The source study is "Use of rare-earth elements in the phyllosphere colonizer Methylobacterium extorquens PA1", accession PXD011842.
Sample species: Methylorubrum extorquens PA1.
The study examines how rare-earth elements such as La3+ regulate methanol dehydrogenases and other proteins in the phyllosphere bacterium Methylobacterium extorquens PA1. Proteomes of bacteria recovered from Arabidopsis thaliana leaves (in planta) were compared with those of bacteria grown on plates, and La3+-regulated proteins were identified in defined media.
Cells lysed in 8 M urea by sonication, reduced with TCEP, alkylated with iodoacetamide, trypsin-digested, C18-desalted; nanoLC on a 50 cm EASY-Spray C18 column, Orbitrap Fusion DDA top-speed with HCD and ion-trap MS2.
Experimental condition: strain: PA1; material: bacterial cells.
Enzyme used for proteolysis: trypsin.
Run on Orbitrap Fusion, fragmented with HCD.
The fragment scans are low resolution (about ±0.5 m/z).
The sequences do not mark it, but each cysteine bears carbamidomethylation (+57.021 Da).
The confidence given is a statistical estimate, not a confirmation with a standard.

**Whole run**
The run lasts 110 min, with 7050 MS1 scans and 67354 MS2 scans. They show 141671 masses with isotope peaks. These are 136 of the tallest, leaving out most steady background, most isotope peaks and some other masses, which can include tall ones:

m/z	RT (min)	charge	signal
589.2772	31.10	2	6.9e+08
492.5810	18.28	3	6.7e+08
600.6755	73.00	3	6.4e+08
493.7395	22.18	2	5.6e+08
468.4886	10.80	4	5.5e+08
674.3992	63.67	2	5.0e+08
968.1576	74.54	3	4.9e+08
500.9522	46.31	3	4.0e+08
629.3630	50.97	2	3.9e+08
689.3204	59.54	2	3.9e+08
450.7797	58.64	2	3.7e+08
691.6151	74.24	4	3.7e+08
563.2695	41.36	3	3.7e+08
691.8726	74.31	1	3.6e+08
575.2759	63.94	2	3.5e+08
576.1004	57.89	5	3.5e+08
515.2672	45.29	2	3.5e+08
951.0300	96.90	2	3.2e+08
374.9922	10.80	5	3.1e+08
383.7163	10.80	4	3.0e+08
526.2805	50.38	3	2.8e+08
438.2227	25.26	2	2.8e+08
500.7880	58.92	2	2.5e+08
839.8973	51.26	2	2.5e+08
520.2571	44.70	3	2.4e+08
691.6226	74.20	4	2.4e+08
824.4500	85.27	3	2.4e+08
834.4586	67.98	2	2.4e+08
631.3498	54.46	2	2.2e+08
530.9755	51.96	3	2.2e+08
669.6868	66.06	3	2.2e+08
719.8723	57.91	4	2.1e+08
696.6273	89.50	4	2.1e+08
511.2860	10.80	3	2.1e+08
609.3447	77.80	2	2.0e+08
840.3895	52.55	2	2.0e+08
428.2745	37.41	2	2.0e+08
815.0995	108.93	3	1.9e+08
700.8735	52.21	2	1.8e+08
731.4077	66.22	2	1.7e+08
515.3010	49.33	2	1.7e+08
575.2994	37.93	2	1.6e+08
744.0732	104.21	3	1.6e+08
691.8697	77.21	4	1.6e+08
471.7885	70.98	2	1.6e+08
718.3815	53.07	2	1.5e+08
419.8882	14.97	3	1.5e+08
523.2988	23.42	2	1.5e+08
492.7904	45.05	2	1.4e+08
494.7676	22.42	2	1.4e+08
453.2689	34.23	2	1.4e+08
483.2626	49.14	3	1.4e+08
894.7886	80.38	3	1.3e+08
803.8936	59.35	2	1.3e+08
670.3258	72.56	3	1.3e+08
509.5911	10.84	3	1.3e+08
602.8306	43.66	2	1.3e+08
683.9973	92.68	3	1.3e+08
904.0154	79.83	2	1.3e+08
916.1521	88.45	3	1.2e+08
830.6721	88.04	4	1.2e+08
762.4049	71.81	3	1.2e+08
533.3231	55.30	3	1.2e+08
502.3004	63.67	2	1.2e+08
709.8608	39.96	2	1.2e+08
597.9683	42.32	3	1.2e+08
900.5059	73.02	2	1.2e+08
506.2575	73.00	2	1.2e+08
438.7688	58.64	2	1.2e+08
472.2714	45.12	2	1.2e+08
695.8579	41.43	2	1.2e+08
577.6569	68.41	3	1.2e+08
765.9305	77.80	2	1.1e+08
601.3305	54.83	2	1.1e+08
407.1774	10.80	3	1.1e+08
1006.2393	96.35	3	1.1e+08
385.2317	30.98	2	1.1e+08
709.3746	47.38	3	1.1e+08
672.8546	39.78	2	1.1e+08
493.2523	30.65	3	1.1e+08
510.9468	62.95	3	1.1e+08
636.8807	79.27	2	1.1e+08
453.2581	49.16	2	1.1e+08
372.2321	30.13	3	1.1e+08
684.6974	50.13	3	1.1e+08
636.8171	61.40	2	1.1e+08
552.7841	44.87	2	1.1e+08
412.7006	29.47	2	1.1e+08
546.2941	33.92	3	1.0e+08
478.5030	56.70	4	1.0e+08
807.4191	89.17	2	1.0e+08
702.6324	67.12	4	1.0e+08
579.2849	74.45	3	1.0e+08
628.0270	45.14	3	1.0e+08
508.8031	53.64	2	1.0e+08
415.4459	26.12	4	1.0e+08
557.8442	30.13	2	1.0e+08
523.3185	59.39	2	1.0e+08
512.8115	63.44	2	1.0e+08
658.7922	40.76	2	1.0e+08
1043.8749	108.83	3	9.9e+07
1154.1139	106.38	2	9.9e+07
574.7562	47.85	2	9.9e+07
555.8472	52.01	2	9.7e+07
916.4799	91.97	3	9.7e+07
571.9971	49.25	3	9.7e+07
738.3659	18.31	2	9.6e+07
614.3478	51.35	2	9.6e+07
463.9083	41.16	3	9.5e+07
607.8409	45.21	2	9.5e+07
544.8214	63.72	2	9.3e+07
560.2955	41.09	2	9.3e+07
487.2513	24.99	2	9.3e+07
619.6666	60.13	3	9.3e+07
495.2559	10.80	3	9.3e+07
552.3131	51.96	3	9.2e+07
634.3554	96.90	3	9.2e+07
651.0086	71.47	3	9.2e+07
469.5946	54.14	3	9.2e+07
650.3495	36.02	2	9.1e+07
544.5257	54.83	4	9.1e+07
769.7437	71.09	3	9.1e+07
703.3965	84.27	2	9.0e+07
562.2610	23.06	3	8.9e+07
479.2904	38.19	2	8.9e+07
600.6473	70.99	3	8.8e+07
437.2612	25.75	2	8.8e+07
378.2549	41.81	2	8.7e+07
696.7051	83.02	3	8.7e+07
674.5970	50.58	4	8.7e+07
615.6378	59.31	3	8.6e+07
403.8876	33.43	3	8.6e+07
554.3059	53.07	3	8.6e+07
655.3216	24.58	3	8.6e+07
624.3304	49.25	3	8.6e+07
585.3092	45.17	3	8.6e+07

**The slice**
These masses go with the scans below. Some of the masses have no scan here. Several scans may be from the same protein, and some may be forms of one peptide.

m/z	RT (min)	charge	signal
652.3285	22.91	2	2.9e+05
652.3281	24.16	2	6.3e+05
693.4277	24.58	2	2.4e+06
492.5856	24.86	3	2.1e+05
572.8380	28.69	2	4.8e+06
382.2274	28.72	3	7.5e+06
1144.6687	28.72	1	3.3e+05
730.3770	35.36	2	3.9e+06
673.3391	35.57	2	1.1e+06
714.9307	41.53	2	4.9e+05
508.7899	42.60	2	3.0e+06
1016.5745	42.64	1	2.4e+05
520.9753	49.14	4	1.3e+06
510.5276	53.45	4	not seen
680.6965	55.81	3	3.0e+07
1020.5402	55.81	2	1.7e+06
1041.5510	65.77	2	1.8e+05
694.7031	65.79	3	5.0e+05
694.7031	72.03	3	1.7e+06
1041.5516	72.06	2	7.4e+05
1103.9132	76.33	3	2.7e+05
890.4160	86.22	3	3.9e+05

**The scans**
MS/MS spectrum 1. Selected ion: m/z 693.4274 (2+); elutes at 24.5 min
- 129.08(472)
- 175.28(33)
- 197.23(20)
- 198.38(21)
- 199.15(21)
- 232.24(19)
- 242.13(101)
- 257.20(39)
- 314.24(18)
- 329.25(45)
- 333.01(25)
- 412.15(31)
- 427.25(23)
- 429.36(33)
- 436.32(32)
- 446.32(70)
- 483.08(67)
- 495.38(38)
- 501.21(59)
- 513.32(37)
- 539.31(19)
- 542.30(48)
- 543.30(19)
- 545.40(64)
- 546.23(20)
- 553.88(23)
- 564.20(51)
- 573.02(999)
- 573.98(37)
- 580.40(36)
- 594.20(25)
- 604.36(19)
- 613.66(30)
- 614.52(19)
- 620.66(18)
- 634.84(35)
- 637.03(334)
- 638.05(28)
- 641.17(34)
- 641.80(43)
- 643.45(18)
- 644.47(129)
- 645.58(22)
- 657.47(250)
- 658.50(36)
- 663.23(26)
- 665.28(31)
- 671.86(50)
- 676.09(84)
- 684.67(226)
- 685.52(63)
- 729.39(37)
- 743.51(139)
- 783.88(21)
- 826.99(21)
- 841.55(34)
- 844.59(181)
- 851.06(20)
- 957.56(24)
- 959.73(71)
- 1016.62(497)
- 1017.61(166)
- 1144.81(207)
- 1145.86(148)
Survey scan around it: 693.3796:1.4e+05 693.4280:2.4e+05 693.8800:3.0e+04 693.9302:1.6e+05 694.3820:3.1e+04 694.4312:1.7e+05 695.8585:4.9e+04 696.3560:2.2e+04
Peak annotations:
y1 +R: 175.28
y2 +G: 232.24
y4 +LT: 446.32
y5 +V: 545.40
y6 +V: 644.47
y7 +V: 743.51
y8 +T: 844.59
y9 +D: 959.73
y10 +G: 1016.62
y11 +K: 1144.81
y11^2+: 573.02
y12^2+ +K: 637.03
b2 +IK: 242.13
b4 +KG: 427.25
b5 +D: 542.30
b6 +T: 643.45
b8 +VV: 841.55
y4-NH3: 429.36
prec-H2O^2+: 684.67
b5 iso1: 543.30
y5 iso1: 546.23
y6 iso1: 645.58
y10 iso1: 1017.61
y11 iso1: 1145.86
Call: IKKGDTVVVLTGR [almost certain, 99%]

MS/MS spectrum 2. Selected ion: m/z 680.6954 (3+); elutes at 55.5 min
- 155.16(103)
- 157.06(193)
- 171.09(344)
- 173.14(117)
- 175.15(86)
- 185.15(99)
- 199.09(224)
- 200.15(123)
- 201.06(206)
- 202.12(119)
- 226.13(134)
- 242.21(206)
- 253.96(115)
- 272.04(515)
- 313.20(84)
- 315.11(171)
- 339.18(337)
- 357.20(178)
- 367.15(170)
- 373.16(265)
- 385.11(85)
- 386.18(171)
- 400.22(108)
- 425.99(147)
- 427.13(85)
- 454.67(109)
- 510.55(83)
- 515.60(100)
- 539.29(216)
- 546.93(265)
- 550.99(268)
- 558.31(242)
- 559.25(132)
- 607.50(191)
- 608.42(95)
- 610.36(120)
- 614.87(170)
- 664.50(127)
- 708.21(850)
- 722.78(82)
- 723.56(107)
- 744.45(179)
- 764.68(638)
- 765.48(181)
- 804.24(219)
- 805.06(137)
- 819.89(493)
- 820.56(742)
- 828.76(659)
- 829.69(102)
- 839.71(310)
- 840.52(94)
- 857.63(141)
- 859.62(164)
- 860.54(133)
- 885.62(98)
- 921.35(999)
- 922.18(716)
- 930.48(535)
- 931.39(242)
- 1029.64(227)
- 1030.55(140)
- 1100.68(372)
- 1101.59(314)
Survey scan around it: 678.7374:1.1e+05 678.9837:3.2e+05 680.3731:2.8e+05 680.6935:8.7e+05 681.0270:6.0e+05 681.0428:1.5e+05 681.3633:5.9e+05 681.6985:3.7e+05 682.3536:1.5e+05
Peak annotations:
y1 +R: 175.15
y3 +PT: 373.16
y5 +GK: 558.31
y7 +AN[Deamidated]: 744.45
y9 +AD: 930.48
y10 +V: 1029.64
y10^2+: 515.60
y11 +A: 1100.68
y11^2+: 550.99
y12^2+ +I: 607.50
y13^2+ +N: 664.50
y14^2+ +S: 708.21
y15^2+ +L: 764.68
y16^2+ +Q: 828.76
b2 +EA: 201.06
b3 +A: 272.04
b4 +I: 385.11
y1-H2O: 157.06
b4-H2O: 367.15
a2: 173.14
a4 or b7^2+: 357.20
y9 iso1: 931.39
y10 iso1: 1030.55
y11 iso1: 1101.59
Call: EAAIQLSNIAVADAN[Deamidated]GKPTR [highly likely, 95%]

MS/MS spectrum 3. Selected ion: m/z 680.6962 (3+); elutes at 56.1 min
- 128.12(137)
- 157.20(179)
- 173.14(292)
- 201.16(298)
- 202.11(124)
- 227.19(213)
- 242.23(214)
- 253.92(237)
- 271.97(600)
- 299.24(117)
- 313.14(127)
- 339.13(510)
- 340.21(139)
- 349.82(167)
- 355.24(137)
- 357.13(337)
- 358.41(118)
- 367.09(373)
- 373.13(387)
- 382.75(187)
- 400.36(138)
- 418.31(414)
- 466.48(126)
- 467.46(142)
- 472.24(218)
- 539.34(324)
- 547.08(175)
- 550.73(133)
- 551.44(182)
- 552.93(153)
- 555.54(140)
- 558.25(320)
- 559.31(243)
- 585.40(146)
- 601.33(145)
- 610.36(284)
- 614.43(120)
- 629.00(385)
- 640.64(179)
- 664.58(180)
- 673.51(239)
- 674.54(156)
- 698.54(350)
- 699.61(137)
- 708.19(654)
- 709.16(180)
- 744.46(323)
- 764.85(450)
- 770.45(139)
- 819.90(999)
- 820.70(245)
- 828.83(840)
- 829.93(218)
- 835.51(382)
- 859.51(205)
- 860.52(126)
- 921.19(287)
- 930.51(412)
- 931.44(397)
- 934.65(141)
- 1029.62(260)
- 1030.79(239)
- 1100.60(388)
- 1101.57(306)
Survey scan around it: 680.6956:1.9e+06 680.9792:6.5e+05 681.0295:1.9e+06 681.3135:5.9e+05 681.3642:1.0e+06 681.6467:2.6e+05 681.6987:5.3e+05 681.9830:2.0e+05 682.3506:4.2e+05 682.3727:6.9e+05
The same precursor as scan 2. Recurring here: that scan's y9, y10, y11, y11^2+, y13^2+, y14^2+, y15^2+ and y16^2+.
Peak annotations:
y3 +PTR: 373.13
y5 +GK: 558.25
y6 +N[Deamidated]: 673.51
y7 +A: 744.46
y8 +D: 859.51
y9 +A: 930.51
y10 +V: 1029.62
y11 +A: 1100.60
y11^2+: 550.73
y13^2+ +NI: 664.58
y14^2+ +S: 708.19
y15^2+ +L: 764.85
y16^2+ +Q: 828.83
y16^3+: 552.93
b2 +EA: 201.16
b3 +A: 271.97
b16^2+: 770.45
y1-H2O: 157.20
y3-H2O: 355.24
a2: 173.14
y8 iso1: 860.52
y11 iso1: 1101.57
Call: EAAIQLSNIAVADAN[Deamidated]GKPTR [highly likely, 95%]

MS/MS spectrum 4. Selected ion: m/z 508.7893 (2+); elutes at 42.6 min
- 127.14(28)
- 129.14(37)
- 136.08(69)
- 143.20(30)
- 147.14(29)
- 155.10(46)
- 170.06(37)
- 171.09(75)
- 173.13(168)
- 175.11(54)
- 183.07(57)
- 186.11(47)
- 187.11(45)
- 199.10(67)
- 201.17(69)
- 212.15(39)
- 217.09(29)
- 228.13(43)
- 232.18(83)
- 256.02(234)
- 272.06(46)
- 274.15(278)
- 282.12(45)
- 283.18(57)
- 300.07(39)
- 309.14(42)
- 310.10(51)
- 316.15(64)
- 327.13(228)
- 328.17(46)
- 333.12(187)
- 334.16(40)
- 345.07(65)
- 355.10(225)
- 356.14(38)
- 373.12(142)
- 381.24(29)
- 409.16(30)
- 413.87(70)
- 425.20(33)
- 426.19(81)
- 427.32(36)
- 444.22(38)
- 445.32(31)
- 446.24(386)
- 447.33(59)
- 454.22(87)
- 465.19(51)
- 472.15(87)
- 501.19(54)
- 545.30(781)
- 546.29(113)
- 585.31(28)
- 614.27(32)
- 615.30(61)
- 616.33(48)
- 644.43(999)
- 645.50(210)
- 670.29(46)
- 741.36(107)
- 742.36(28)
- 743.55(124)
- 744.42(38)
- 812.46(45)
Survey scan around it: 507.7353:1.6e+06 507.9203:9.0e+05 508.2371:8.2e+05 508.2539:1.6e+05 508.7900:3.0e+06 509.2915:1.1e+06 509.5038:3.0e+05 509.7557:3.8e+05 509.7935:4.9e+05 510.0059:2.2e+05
Relative to scan 1, the neutral mass is about 369.28 Da lighter. Recurring here: scan 1's y1, y2, y4, y5, y6 and y7. Moved by the same mass: that scan's b5 to 173.13 (b2 here), b6 to 274.15 (b3 here), b8 to 472.15 (b5 here).
Peak annotations:
y1 +R: 175.11
y2 +G: 232.18
y3 +T: 333.12
y4 +L: 446.24
y5 +V: 545.30
y6 +V: 644.43
y7 +V: 743.55
b2 +GD: 173.13
b3 +T: 274.15
b4 +V: 373.12
b5 +V: 472.15
y3-NH3: 316.15
b2-H2O: 155.10
b3-H2O: 256.02
b4-H2O: 355.10
b5-H2O: 454.22
a5: 444.22
y4 iso1: 447.33
y5 iso1: 546.29
y6 iso1: 645.50
y7 iso1: 744.42
Call: GDTVVVLTGR [almost certain, 99%]

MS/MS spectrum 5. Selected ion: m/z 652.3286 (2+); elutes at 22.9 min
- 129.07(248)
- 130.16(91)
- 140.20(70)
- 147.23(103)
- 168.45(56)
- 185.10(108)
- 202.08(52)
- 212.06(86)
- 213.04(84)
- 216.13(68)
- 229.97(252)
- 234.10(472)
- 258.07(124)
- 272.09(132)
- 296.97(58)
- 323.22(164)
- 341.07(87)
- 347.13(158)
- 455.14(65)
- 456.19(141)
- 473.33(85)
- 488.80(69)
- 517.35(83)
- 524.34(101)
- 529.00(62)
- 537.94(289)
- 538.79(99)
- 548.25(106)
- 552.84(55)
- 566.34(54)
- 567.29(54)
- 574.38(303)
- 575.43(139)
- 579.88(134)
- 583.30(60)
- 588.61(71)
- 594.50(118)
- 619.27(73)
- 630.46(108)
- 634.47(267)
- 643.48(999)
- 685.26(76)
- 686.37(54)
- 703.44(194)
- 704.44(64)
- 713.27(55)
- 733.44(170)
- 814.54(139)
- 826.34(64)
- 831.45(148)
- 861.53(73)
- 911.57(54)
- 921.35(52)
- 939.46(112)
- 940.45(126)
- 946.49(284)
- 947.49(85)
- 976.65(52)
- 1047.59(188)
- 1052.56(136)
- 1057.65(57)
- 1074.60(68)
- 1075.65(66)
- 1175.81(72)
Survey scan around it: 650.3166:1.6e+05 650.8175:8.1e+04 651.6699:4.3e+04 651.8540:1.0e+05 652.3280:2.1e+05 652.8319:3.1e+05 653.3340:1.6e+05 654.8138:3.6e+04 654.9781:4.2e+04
Peak annotations:
y1 +K: 147.23
y2 +S: 234.10
y3 +I: 347.13
y5 +GI: 517.35
y6 +G: 574.38
y7 +E: 703.44
y8 +Q: 831.45
y9 +N[Deamidated]: 946.49
y10 +Q: 1074.60
y10^2+: 537.94
b2 +QT: 229.97
b4 +QN[Deamidated]: 473.33
y1-H2O: 129.07
y2-H2O: 216.13
y10-NH3: 1057.65
b2-H2O: 212.06
b3-NH3: 341.07
b4-H2O: 455.14
b4-NH3: 456.19
b5-H2O: 583.30
b6-NH3: 713.27
b8-H2O: 826.34
b9-H2O: 939.46
b9-NH3: 940.45
b10-H2O: 1052.56
a2: 202.08
prec-H2O^2+: 643.48
y6 iso1: 575.43
y7 iso1: 704.44
y9 iso1: 947.49
Call: QTQN[Deamidated]QEGGIISK [almost certain, 98%]

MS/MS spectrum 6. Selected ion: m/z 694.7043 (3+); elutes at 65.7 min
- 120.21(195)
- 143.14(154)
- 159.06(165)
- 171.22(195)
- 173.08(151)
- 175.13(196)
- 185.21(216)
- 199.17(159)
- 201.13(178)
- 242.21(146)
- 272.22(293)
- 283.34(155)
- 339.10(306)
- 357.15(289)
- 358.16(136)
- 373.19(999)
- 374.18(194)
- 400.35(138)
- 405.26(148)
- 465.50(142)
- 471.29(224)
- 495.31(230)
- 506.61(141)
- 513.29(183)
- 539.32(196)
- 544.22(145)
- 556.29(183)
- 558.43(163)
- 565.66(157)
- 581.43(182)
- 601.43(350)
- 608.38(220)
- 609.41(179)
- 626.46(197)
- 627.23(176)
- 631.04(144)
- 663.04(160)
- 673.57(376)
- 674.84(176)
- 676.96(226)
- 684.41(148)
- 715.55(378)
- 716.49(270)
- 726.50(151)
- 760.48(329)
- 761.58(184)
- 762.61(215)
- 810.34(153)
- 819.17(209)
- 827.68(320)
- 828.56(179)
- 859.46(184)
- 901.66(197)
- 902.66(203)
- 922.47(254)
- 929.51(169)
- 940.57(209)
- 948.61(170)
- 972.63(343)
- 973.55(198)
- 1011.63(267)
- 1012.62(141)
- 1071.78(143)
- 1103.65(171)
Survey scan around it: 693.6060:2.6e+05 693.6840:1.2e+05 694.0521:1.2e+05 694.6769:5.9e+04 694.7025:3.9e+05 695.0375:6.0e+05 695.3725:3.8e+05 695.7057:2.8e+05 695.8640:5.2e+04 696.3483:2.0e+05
Relative to scan 3, the neutral mass is about 42.02 Da heavier. Shared peaks include scan 3's b2, b3 and y3. Moved by the same mass: that scan's y6 to 715.55, y8 to 901.66, y9 to 972.63, y10 to 1071.78.
Peak annotations:
y1 +R: 175.13
y3 +PT: 373.19
y5 +GK[Carbamyl]: 601.43
y6 +N: 715.55
y8 +DA: 901.66
y9 +A: 972.63
y10 +V: 1071.78
b2 +EA: 201.13
b3 +A: 272.22
b5 +IQ: 513.29
b6 +L: 626.46
b8 +SN: 827.68
b9 +I: 940.57
b10 +A: 1011.63
b10^2+: 506.61
b14^2+: 684.41
b5-H2O: 495.31
y3 iso1: 374.18
b8 iso1: 828.56
y9 iso1: 973.55
b10 iso1: 1012.62
Call: EAAIQLSNIAVADANGK[Carbamyl]PTR [highly likely, 90%]

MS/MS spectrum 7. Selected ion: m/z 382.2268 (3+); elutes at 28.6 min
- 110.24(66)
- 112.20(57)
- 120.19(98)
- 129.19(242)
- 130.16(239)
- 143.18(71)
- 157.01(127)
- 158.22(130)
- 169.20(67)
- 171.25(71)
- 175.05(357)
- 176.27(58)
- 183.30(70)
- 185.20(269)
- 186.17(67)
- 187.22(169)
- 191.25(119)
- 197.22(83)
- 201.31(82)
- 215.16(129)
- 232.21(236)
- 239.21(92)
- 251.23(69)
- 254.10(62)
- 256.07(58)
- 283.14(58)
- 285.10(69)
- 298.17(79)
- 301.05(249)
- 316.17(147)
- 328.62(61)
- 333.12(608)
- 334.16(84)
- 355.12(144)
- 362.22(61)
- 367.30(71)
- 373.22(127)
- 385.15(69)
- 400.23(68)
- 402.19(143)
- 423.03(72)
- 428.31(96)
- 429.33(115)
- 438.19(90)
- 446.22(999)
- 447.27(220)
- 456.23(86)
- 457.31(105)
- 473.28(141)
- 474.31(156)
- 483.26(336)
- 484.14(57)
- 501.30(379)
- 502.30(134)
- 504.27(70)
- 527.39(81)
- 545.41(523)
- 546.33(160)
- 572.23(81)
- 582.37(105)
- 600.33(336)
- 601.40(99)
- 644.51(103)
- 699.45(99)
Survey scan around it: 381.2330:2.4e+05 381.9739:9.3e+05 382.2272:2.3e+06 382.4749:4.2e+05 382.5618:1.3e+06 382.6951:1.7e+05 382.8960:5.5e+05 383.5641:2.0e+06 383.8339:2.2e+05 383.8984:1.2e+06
Compared with scan 4, this peptide measures about 128.09 Da heavier. Shared peaks include scan 4's y1, y2, y3, y4, y5 and y6. Shifted by that mass: scan 4's b3 to 402.19 (b4 here), b4 to 501.30 (b5 here), b5 to 600.33 (b6 here).
Peak annotations:
y1 +R: 175.05
y2 +G: 232.21
y3 +T: 333.12
y4 +L: 446.22
y5 +V: 545.41
y6 +V: 644.51
y8^2+ +TV: 423.03
b4: 402.19
b5 +V: 501.30
b5^2+: 251.23
b6 +V: 600.33
b7 +V: 699.45
b9^2+ +LT: 457.31
y1-H2O: 157.01
y3-NH3: 316.17
y4-H2O: 428.31
b3-H2O: 283.14
b4-NH3: 385.15
b5-H2O: 483.26
b3 or b6^2+: 301.05
y4 iso1: 447.27
b5-H2O iso1: 484.14
b5 iso1: 502.30
y5 iso1: 546.33
b6 iso1: 601.40
Call: KGDTVVVLTGR [almost certain, 99%]

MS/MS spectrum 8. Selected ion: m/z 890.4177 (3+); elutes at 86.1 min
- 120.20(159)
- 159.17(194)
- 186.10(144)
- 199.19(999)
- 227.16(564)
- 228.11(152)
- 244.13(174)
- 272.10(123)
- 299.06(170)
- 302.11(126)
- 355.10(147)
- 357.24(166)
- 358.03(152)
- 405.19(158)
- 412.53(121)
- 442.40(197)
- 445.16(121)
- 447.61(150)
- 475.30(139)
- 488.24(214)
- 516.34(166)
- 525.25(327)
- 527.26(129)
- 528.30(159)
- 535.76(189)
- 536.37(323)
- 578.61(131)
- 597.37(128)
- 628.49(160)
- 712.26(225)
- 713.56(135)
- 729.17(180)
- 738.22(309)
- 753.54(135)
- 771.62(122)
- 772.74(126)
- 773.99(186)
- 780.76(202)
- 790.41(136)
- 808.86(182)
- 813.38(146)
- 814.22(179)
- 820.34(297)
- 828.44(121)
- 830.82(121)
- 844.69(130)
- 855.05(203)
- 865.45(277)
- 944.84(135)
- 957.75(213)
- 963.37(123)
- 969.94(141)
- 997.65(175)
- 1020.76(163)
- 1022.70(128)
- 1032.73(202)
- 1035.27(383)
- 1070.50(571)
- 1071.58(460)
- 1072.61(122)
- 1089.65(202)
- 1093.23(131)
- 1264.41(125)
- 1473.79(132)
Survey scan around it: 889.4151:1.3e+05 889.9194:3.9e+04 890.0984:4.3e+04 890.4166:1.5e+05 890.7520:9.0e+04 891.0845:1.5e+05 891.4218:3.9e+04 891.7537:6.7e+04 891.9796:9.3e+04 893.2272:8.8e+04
Peak annotations: nothing assigned
Call: none found

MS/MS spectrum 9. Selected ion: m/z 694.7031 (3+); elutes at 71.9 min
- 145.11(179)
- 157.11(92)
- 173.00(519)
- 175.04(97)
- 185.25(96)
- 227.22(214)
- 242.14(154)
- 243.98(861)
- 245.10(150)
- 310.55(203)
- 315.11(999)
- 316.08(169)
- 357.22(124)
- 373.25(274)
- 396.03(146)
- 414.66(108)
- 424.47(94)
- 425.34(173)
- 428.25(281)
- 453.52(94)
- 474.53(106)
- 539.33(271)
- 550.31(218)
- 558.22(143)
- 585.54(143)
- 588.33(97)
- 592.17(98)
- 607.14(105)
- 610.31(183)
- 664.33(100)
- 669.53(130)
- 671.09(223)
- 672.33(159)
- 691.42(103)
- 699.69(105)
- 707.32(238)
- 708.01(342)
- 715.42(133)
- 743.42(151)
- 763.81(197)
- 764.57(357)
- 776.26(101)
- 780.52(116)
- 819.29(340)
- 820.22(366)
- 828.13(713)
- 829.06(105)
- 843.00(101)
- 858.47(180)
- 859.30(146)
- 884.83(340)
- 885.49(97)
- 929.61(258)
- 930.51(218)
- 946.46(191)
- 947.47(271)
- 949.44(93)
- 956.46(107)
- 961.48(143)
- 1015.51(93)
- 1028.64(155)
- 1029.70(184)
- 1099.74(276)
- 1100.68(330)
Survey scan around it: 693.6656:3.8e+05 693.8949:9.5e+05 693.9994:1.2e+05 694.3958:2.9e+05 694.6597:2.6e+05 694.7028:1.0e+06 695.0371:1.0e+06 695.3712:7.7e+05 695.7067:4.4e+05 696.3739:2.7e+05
Compared with scan 3, the neutral mass is about 42.02 Da heavier. The peaks in common include that scan's y3, y5, y11^2+ and y13^2+.
Peak annotations:
y1 +R: 175.04
y3 +PT: 373.25
y5 +GK: 558.22
y7 +AN: 743.42
y8 +D: 858.47
y9 +A: 929.61
y10 +V: 1028.64
y11 +A: 1099.74
y11^2+: 550.31
y12^2+ +I: 607.14
y13^2+ +N: 664.33
y14^2+ +S: 707.32
y15^2+ +L: 763.81
y16^2+ +Q: 828.13
y17^2+ +I: 884.83
b1 +[Carbamyl]-E: 173.00
b2 +A: 243.98
b3 +A: 315.11
b4 +I: 428.25
b6 +QL: 669.53
y1-H2O: 157.11
b5-NH3: 539.33
a1: 145.11
Call: [Carbamyl]-EAAIQLSNIAVADANGKPTR [highly likely, 90%]

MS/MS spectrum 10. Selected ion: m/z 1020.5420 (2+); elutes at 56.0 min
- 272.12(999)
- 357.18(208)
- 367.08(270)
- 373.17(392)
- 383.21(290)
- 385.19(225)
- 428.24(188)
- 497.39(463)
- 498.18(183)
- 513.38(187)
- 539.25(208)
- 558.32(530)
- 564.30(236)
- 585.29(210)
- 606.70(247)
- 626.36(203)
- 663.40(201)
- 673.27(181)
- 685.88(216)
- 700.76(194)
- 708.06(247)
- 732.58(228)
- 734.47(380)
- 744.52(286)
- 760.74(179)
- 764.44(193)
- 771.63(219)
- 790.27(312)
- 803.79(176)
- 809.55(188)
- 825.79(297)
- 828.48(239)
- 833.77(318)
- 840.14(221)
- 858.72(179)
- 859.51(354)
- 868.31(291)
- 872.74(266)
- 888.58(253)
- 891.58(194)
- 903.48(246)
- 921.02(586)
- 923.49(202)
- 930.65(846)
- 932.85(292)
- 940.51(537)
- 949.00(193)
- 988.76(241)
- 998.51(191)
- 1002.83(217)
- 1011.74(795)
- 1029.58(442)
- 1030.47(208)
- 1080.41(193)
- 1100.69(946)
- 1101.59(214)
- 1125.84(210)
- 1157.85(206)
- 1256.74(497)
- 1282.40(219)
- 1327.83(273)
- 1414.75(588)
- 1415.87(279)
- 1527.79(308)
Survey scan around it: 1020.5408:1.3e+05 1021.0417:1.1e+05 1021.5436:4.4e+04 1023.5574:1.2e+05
The same neutral mass as scan 3, at another charge and at about the same time. Shared peaks include scan 3's y7, y8, y9, y10, y11, y14^2+, y15^2+ and y16^2+.
Peak annotations:
y3 +PTR: 373.17
y5 +GK: 558.32
y6 +N[Deamidated]: 673.27
y7 +A: 744.52
y8 +D: 859.51
y9 +A: 930.65
y10 +V: 1029.58
y11 +A: 1100.69
y13 +NI: 1327.83
y14 +S: 1414.75
y14^2+: 708.06
y15 +L: 1527.79
y15^2+: 764.44
y16^2+ +Q: 828.48
b3 +EAA: 272.12
b4 +I: 385.19
b5 +Q: 513.38
b6 +L: 626.36
b9 +SNI: 940.51
b4-H2O: 367.08
b8-H2O: 809.55
b9-NH3: 923.49
a4: 357.18
prec-H2O^2+: 1011.74
y10 iso1: 1030.47
y11 iso1: 1101.59
y14 iso1: 1415.87
Call: EAAIQLSNIAVADAN[Deamidated]GKPTR [almost certain, 99%]

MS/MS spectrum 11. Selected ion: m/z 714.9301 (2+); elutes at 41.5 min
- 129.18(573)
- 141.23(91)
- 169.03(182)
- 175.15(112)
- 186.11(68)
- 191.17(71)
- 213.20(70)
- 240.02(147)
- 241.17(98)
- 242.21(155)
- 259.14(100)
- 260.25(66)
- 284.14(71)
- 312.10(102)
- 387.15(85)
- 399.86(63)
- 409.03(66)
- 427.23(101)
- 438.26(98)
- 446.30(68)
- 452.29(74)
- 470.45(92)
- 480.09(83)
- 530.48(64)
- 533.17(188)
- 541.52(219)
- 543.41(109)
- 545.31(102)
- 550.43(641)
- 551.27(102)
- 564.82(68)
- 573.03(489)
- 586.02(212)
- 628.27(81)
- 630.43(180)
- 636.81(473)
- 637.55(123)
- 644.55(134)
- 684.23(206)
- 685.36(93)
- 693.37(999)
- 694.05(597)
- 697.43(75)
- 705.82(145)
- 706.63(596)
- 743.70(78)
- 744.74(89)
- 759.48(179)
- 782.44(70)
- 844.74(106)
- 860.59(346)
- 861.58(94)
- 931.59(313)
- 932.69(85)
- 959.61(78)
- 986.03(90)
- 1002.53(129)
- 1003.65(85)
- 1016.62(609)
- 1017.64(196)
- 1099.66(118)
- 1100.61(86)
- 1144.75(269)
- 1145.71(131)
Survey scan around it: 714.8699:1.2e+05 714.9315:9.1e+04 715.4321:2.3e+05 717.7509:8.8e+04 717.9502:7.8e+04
Against scan 1, the neutral mass is about 43.01 Da heavier. Shared peaks include scan 1's y6, y7, y8, y9, y10, y11, y11^2+ and y12^2+. Shifted by that mass: scan 1's b4 to 470.45.
Peak annotations:
y1 +R: 175.15
y4 +LTG: 446.30
y5 +V: 545.31
y6 +V: 644.55
y7 +V: 743.70
y8 +T: 844.74
y9 +D: 959.61
y10 +G: 1016.62
y11 +K: 1144.75
y11^2+: 573.03
y12^2+ +K: 636.81
b4: 470.45
b4-H2O: 452.29
a1: 129.18
prec-H2O^2+: 705.82
y10 iso1: 1017.64
y11 iso1: 1145.71
Call: [Carbamyl]-IKKGDTVVVLTGR [more likely than not, 80%]

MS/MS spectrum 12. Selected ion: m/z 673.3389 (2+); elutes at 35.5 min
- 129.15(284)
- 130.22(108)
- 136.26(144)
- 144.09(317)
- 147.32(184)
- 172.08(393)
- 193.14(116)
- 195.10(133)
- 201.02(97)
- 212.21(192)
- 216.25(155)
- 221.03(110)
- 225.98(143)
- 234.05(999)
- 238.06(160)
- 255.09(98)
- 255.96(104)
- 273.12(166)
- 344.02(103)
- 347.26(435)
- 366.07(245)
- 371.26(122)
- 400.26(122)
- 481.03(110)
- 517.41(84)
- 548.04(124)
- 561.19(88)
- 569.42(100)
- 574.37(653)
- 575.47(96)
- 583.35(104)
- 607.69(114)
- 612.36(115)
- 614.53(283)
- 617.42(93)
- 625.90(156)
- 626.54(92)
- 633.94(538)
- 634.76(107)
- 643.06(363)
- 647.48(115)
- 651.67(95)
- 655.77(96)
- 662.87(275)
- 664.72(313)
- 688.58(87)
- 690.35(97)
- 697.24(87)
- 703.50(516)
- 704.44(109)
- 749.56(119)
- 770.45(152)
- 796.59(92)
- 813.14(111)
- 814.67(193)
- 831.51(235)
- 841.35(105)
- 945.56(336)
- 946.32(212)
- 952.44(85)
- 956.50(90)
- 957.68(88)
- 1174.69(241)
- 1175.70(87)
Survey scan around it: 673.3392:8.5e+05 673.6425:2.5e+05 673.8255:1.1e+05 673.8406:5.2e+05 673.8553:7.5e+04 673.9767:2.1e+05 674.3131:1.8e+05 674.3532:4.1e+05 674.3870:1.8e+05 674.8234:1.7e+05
Relative to scan 5, this peptide measures about 42.02 Da heavier. The peaks in common include that scan's y2, y3, y5, y6, y7 and y8.
Peak annotations:
y2 +SK: 234.05
y3 +I: 347.26
y5 +GI: 517.41
y6 +G: 574.37
y7 +E: 703.50
y8 +Q: 831.51
y9 +N: 945.56
y11 +TQ: 1174.69
b1 +[Carbamyl]-Q: 172.08
b2 +T: 273.12
y1-H2O: 129.15
b2-H2O: 255.09
a1: 144.09
prec-H2O^2+: 664.72
y6 iso1: 575.47
y7 iso1: 704.44
y11 iso1: 1175.70
Call: [Carbamyl]-QTQNQEGGIISK [highly likely, 90%]

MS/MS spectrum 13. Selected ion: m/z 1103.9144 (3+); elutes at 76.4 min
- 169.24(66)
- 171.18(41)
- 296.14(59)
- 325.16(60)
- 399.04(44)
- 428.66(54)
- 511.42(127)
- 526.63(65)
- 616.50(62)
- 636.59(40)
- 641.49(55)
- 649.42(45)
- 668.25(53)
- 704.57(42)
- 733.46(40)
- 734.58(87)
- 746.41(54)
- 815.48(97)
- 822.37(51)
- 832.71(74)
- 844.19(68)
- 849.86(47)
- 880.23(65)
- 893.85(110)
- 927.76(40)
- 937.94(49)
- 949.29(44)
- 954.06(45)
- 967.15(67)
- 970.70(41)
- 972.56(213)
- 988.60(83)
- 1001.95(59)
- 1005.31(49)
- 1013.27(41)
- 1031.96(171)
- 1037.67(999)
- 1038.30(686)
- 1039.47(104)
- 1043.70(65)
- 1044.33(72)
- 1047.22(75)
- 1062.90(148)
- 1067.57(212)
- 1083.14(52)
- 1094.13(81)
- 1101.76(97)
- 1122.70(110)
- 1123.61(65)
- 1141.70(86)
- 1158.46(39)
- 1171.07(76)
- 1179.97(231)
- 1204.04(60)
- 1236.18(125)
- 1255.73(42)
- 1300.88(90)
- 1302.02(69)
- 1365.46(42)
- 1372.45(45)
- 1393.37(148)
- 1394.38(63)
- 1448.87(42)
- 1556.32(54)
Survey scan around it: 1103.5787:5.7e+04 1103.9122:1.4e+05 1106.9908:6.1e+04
Peak annotations: nothing assigned
Call: not identified

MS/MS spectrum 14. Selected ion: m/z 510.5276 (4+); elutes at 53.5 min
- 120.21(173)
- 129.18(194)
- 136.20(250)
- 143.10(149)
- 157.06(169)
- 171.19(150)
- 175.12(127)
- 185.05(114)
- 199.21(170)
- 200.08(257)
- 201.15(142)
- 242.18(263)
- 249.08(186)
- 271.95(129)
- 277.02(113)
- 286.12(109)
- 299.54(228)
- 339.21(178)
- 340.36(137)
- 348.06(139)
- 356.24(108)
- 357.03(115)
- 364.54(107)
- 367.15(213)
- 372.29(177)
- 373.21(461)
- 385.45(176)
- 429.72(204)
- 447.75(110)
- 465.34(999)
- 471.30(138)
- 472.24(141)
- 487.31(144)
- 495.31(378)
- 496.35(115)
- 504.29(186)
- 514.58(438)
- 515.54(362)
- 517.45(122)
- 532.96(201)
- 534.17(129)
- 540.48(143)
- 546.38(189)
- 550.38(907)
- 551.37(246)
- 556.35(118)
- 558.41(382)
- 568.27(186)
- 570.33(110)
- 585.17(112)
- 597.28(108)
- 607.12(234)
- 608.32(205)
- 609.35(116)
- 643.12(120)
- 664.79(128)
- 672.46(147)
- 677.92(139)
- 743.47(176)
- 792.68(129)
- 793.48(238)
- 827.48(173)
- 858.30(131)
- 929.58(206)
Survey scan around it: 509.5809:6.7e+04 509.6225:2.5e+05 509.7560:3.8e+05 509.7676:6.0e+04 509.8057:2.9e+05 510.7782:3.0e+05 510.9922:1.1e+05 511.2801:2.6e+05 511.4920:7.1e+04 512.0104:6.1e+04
Relative to scan 2, the neutral mass is about 0.98 Da lighter. The peaks in common include scan 2's b4, y1, y3, y5 and y12^2+.
Peak annotations:
y1 +R: 175.12
y3 +PT: 373.21
y5 +GK: 558.41
y6 +N: 672.46
y7 +A: 743.47
y8 +D: 858.30
y9 +A: 929.58
y9^2+: 465.34
y10^2+ +V: 514.58
y11^2+ +A: 550.38
y12^2+ +I: 607.12
b4: 385.45
b8: 827.48
y3-NH3: 356.24
b5-H2O: 495.31
b5-H2O iso1: 496.35
Call: EAAIQLSNIAVADANGKPTR [almost certain, 99%]

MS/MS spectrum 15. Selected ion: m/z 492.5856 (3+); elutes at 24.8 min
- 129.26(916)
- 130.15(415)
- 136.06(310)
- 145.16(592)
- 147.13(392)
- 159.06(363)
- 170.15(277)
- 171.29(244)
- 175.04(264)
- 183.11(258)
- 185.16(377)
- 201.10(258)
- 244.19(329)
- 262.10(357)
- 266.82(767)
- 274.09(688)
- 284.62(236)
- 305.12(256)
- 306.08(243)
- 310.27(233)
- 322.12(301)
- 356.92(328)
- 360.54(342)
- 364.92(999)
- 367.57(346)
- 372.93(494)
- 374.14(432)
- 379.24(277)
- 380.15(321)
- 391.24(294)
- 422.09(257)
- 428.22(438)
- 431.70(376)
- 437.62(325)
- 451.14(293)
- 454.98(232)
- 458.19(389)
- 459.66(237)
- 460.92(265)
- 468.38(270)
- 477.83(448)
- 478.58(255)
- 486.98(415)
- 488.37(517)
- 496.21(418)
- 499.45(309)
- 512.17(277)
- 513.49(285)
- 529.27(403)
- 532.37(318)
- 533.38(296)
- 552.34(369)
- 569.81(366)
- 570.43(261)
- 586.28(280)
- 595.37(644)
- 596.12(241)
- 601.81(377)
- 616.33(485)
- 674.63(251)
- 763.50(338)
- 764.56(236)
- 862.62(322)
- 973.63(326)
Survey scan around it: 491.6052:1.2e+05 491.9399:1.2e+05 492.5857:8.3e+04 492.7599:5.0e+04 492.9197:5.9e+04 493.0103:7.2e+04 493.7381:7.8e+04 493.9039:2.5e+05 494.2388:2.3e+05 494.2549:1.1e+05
Peak annotations:
y1 +K: 147.13
y2 +D: 262.10
y3 +E: 391.24
y5 +PK: 616.33
y6 +M[Oxidation]: 763.50
y7^2+ +V: 431.70
y8^2+ +Q: 496.21
y9^2+ +I: 552.34
y10^2+ +V: 601.81
b2 +SG: 145.16
b3 +E: 274.09
Call: SGEVIQVM[Oxidation]PKEDK [almost certain, 99%]

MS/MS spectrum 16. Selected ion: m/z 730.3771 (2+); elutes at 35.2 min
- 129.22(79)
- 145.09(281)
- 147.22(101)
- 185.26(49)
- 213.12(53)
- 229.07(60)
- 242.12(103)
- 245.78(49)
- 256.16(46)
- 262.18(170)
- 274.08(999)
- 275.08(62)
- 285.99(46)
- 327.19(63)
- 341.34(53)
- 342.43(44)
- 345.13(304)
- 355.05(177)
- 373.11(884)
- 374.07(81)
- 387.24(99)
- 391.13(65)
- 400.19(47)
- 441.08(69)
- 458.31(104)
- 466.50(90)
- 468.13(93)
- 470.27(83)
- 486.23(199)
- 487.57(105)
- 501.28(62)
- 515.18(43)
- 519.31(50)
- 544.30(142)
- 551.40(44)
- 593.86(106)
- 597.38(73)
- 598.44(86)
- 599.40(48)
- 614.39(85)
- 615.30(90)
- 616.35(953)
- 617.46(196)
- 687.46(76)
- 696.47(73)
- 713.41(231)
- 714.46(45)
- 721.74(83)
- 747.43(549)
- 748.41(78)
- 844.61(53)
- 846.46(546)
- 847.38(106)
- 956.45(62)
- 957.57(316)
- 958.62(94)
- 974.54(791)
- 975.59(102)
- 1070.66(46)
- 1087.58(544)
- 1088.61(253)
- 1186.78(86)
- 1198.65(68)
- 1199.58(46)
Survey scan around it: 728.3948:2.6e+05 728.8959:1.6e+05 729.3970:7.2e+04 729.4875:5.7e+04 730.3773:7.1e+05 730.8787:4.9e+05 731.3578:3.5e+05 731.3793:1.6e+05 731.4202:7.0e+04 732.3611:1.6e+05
Against scan 15, this peptide measures about 16.00 Da lighter. Recurring here: that scan's b2, b3, y1, y2, y3 and y5. Shifted by that mass, divided by the ion's charge: scan 15's y6 to 747.43, y9^2+ to 544.30, y10^2+ to 593.86.
Peak annotations:
y1 +K: 147.22
y2 +D: 262.18
y3 +E: 391.13
y4 +K: 519.31
y5 +P: 616.35
y6 +M: 747.43
y7 +V: 846.46
y8 +Q: 974.54
y9 +I: 1087.58
y9^2+: 544.30
y10 +V: 1186.78
y10^2+: 593.86
b2 +SG: 145.09
b3 +E: 274.08
b4 +V: 373.11
b5 +I: 486.23
b6 +Q: 614.39
b7 +V: 713.41
b11: 1198.65
y1-H2O: 129.22
y4-H2O: 501.28
y8-H2O: 956.45
y9-NH3: 1070.66
b3-H2O: 256.16
b4-H2O: 355.05
b5-H2O: 468.13
b6-NH3: 597.38
b7-NH3: 696.47
a4: 345.13
a5: 458.31
b4 iso1: 374.07
y5 iso1: 617.46
b7 iso1: 714.46
y6 iso1: 748.41
y7 iso1: 847.38
y8 iso1: 975.59
y9 iso1: 1088.61
b11 iso1: 1199.58
Call: SGEVIQVMPKEDK [almost certain, 99%]

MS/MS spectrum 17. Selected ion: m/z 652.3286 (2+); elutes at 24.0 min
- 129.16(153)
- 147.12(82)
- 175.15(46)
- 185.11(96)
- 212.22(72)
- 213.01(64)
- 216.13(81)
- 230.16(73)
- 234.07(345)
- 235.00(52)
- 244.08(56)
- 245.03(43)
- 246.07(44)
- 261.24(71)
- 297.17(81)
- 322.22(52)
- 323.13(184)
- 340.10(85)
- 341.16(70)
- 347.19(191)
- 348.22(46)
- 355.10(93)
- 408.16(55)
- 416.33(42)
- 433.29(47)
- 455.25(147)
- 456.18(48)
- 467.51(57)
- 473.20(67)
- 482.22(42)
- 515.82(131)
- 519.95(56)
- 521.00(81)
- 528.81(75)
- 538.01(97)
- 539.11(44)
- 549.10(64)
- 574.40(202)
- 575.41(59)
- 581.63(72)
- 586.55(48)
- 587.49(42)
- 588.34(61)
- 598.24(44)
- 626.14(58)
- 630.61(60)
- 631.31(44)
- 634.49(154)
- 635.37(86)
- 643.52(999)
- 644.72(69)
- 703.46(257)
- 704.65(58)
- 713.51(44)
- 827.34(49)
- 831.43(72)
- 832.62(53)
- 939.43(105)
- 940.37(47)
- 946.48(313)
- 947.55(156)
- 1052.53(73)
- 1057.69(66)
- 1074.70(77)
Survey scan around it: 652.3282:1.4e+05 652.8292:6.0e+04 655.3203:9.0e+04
Same precursor as scan 5. Recurring here: scan 5's y1, y2, y3, y6, y7, y8, y9 and y10^2+.
Peak annotations:
y1 +K: 147.12
y2 +S: 234.07
y3 +I: 347.19
y6 +GGI: 574.40
y7 +E: 703.46
y8 +Q: 831.43
y8^2+: 416.33
y9 +N[Deamidated]: 946.48
y10^2+ +Q: 538.01
y11^2+ +T: 588.34
b2 +QT: 230.16
b4 +QN[Deamidated]: 473.20
y1-H2O: 129.16
y2-H2O: 216.13
b2-H2O: 212.22
b3-H2O: 340.10
b4-H2O: 455.25
b8-NH3: 827.34
b9-H2O: 939.43
b10-H2O: 1052.53
prec-H2O^2+: 643.52
y6 iso1: 575.41
y7 iso1: 704.65
y9 iso1: 947.55
Call: QTQN[Deamidated]QEGGIISK [almost certain, 98%]

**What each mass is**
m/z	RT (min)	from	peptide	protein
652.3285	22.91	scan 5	QTQN[Deamidated]QEGGIISK	rplX
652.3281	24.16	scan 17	QTQN[Deamidated]QEGGIISK	rplX
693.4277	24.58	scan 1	IKKGDTVVVLTGR	rplX
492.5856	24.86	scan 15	SGEVIQVM[Oxidation]PKEDK	rplX
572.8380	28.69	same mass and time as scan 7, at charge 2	KGDTVVVLTGR	rplX
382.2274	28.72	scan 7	KGDTVVVLTGR	rplX
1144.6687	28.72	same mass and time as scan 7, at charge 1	KGDTVVVLTGR	rplX
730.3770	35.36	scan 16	SGEVIQVMPKEDK	rplX
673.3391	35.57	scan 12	[Carbamyl]-QTQNQEGGIISK	rplX
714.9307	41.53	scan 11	[Carbamyl]-IKKGDTVVVLTGR (uncertain)	rplX, if the peptide is right
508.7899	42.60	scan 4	GDTVVVLTGR	rplX
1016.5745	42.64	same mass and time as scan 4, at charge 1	GDTVVVLTGR	rplX
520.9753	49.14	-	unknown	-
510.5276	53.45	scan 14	EAAIQLSNIAVADANGKPTR	rplX
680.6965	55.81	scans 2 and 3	EAAIQLSNIAVADAN[Deamidated]GKPTR	rplX
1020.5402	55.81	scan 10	EAAIQLSNIAVADAN[Deamidated]GKPTR	rplX
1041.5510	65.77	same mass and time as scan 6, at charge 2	EAAIQLSNIAVADANGK[Carbamyl]PTR	rplX
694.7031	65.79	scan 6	EAAIQLSNIAVADANGK[Carbamyl]PTR	rplX
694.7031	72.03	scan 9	[Carbamyl]-EAAIQLSNIAVADANGKPTR	rplX
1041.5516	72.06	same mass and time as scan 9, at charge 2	[Carbamyl]-EAAIQLSNIAVADANGKPTR	rplX
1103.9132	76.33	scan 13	unknown	-
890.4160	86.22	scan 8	unknown	-

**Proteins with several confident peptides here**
- Scans 1, 2, 3, 4, 5, 6, 7, 9, 10, 12, 14, 15, 16 and 17: 6 peptides of Large ribosomal subunit protein uL24 (rplX, A9W4S9, Methylorubrum extorquens). These scans cover residues 5-17, 22-34 and 49-80 of its 104 residues. Scan 11 may belong here too.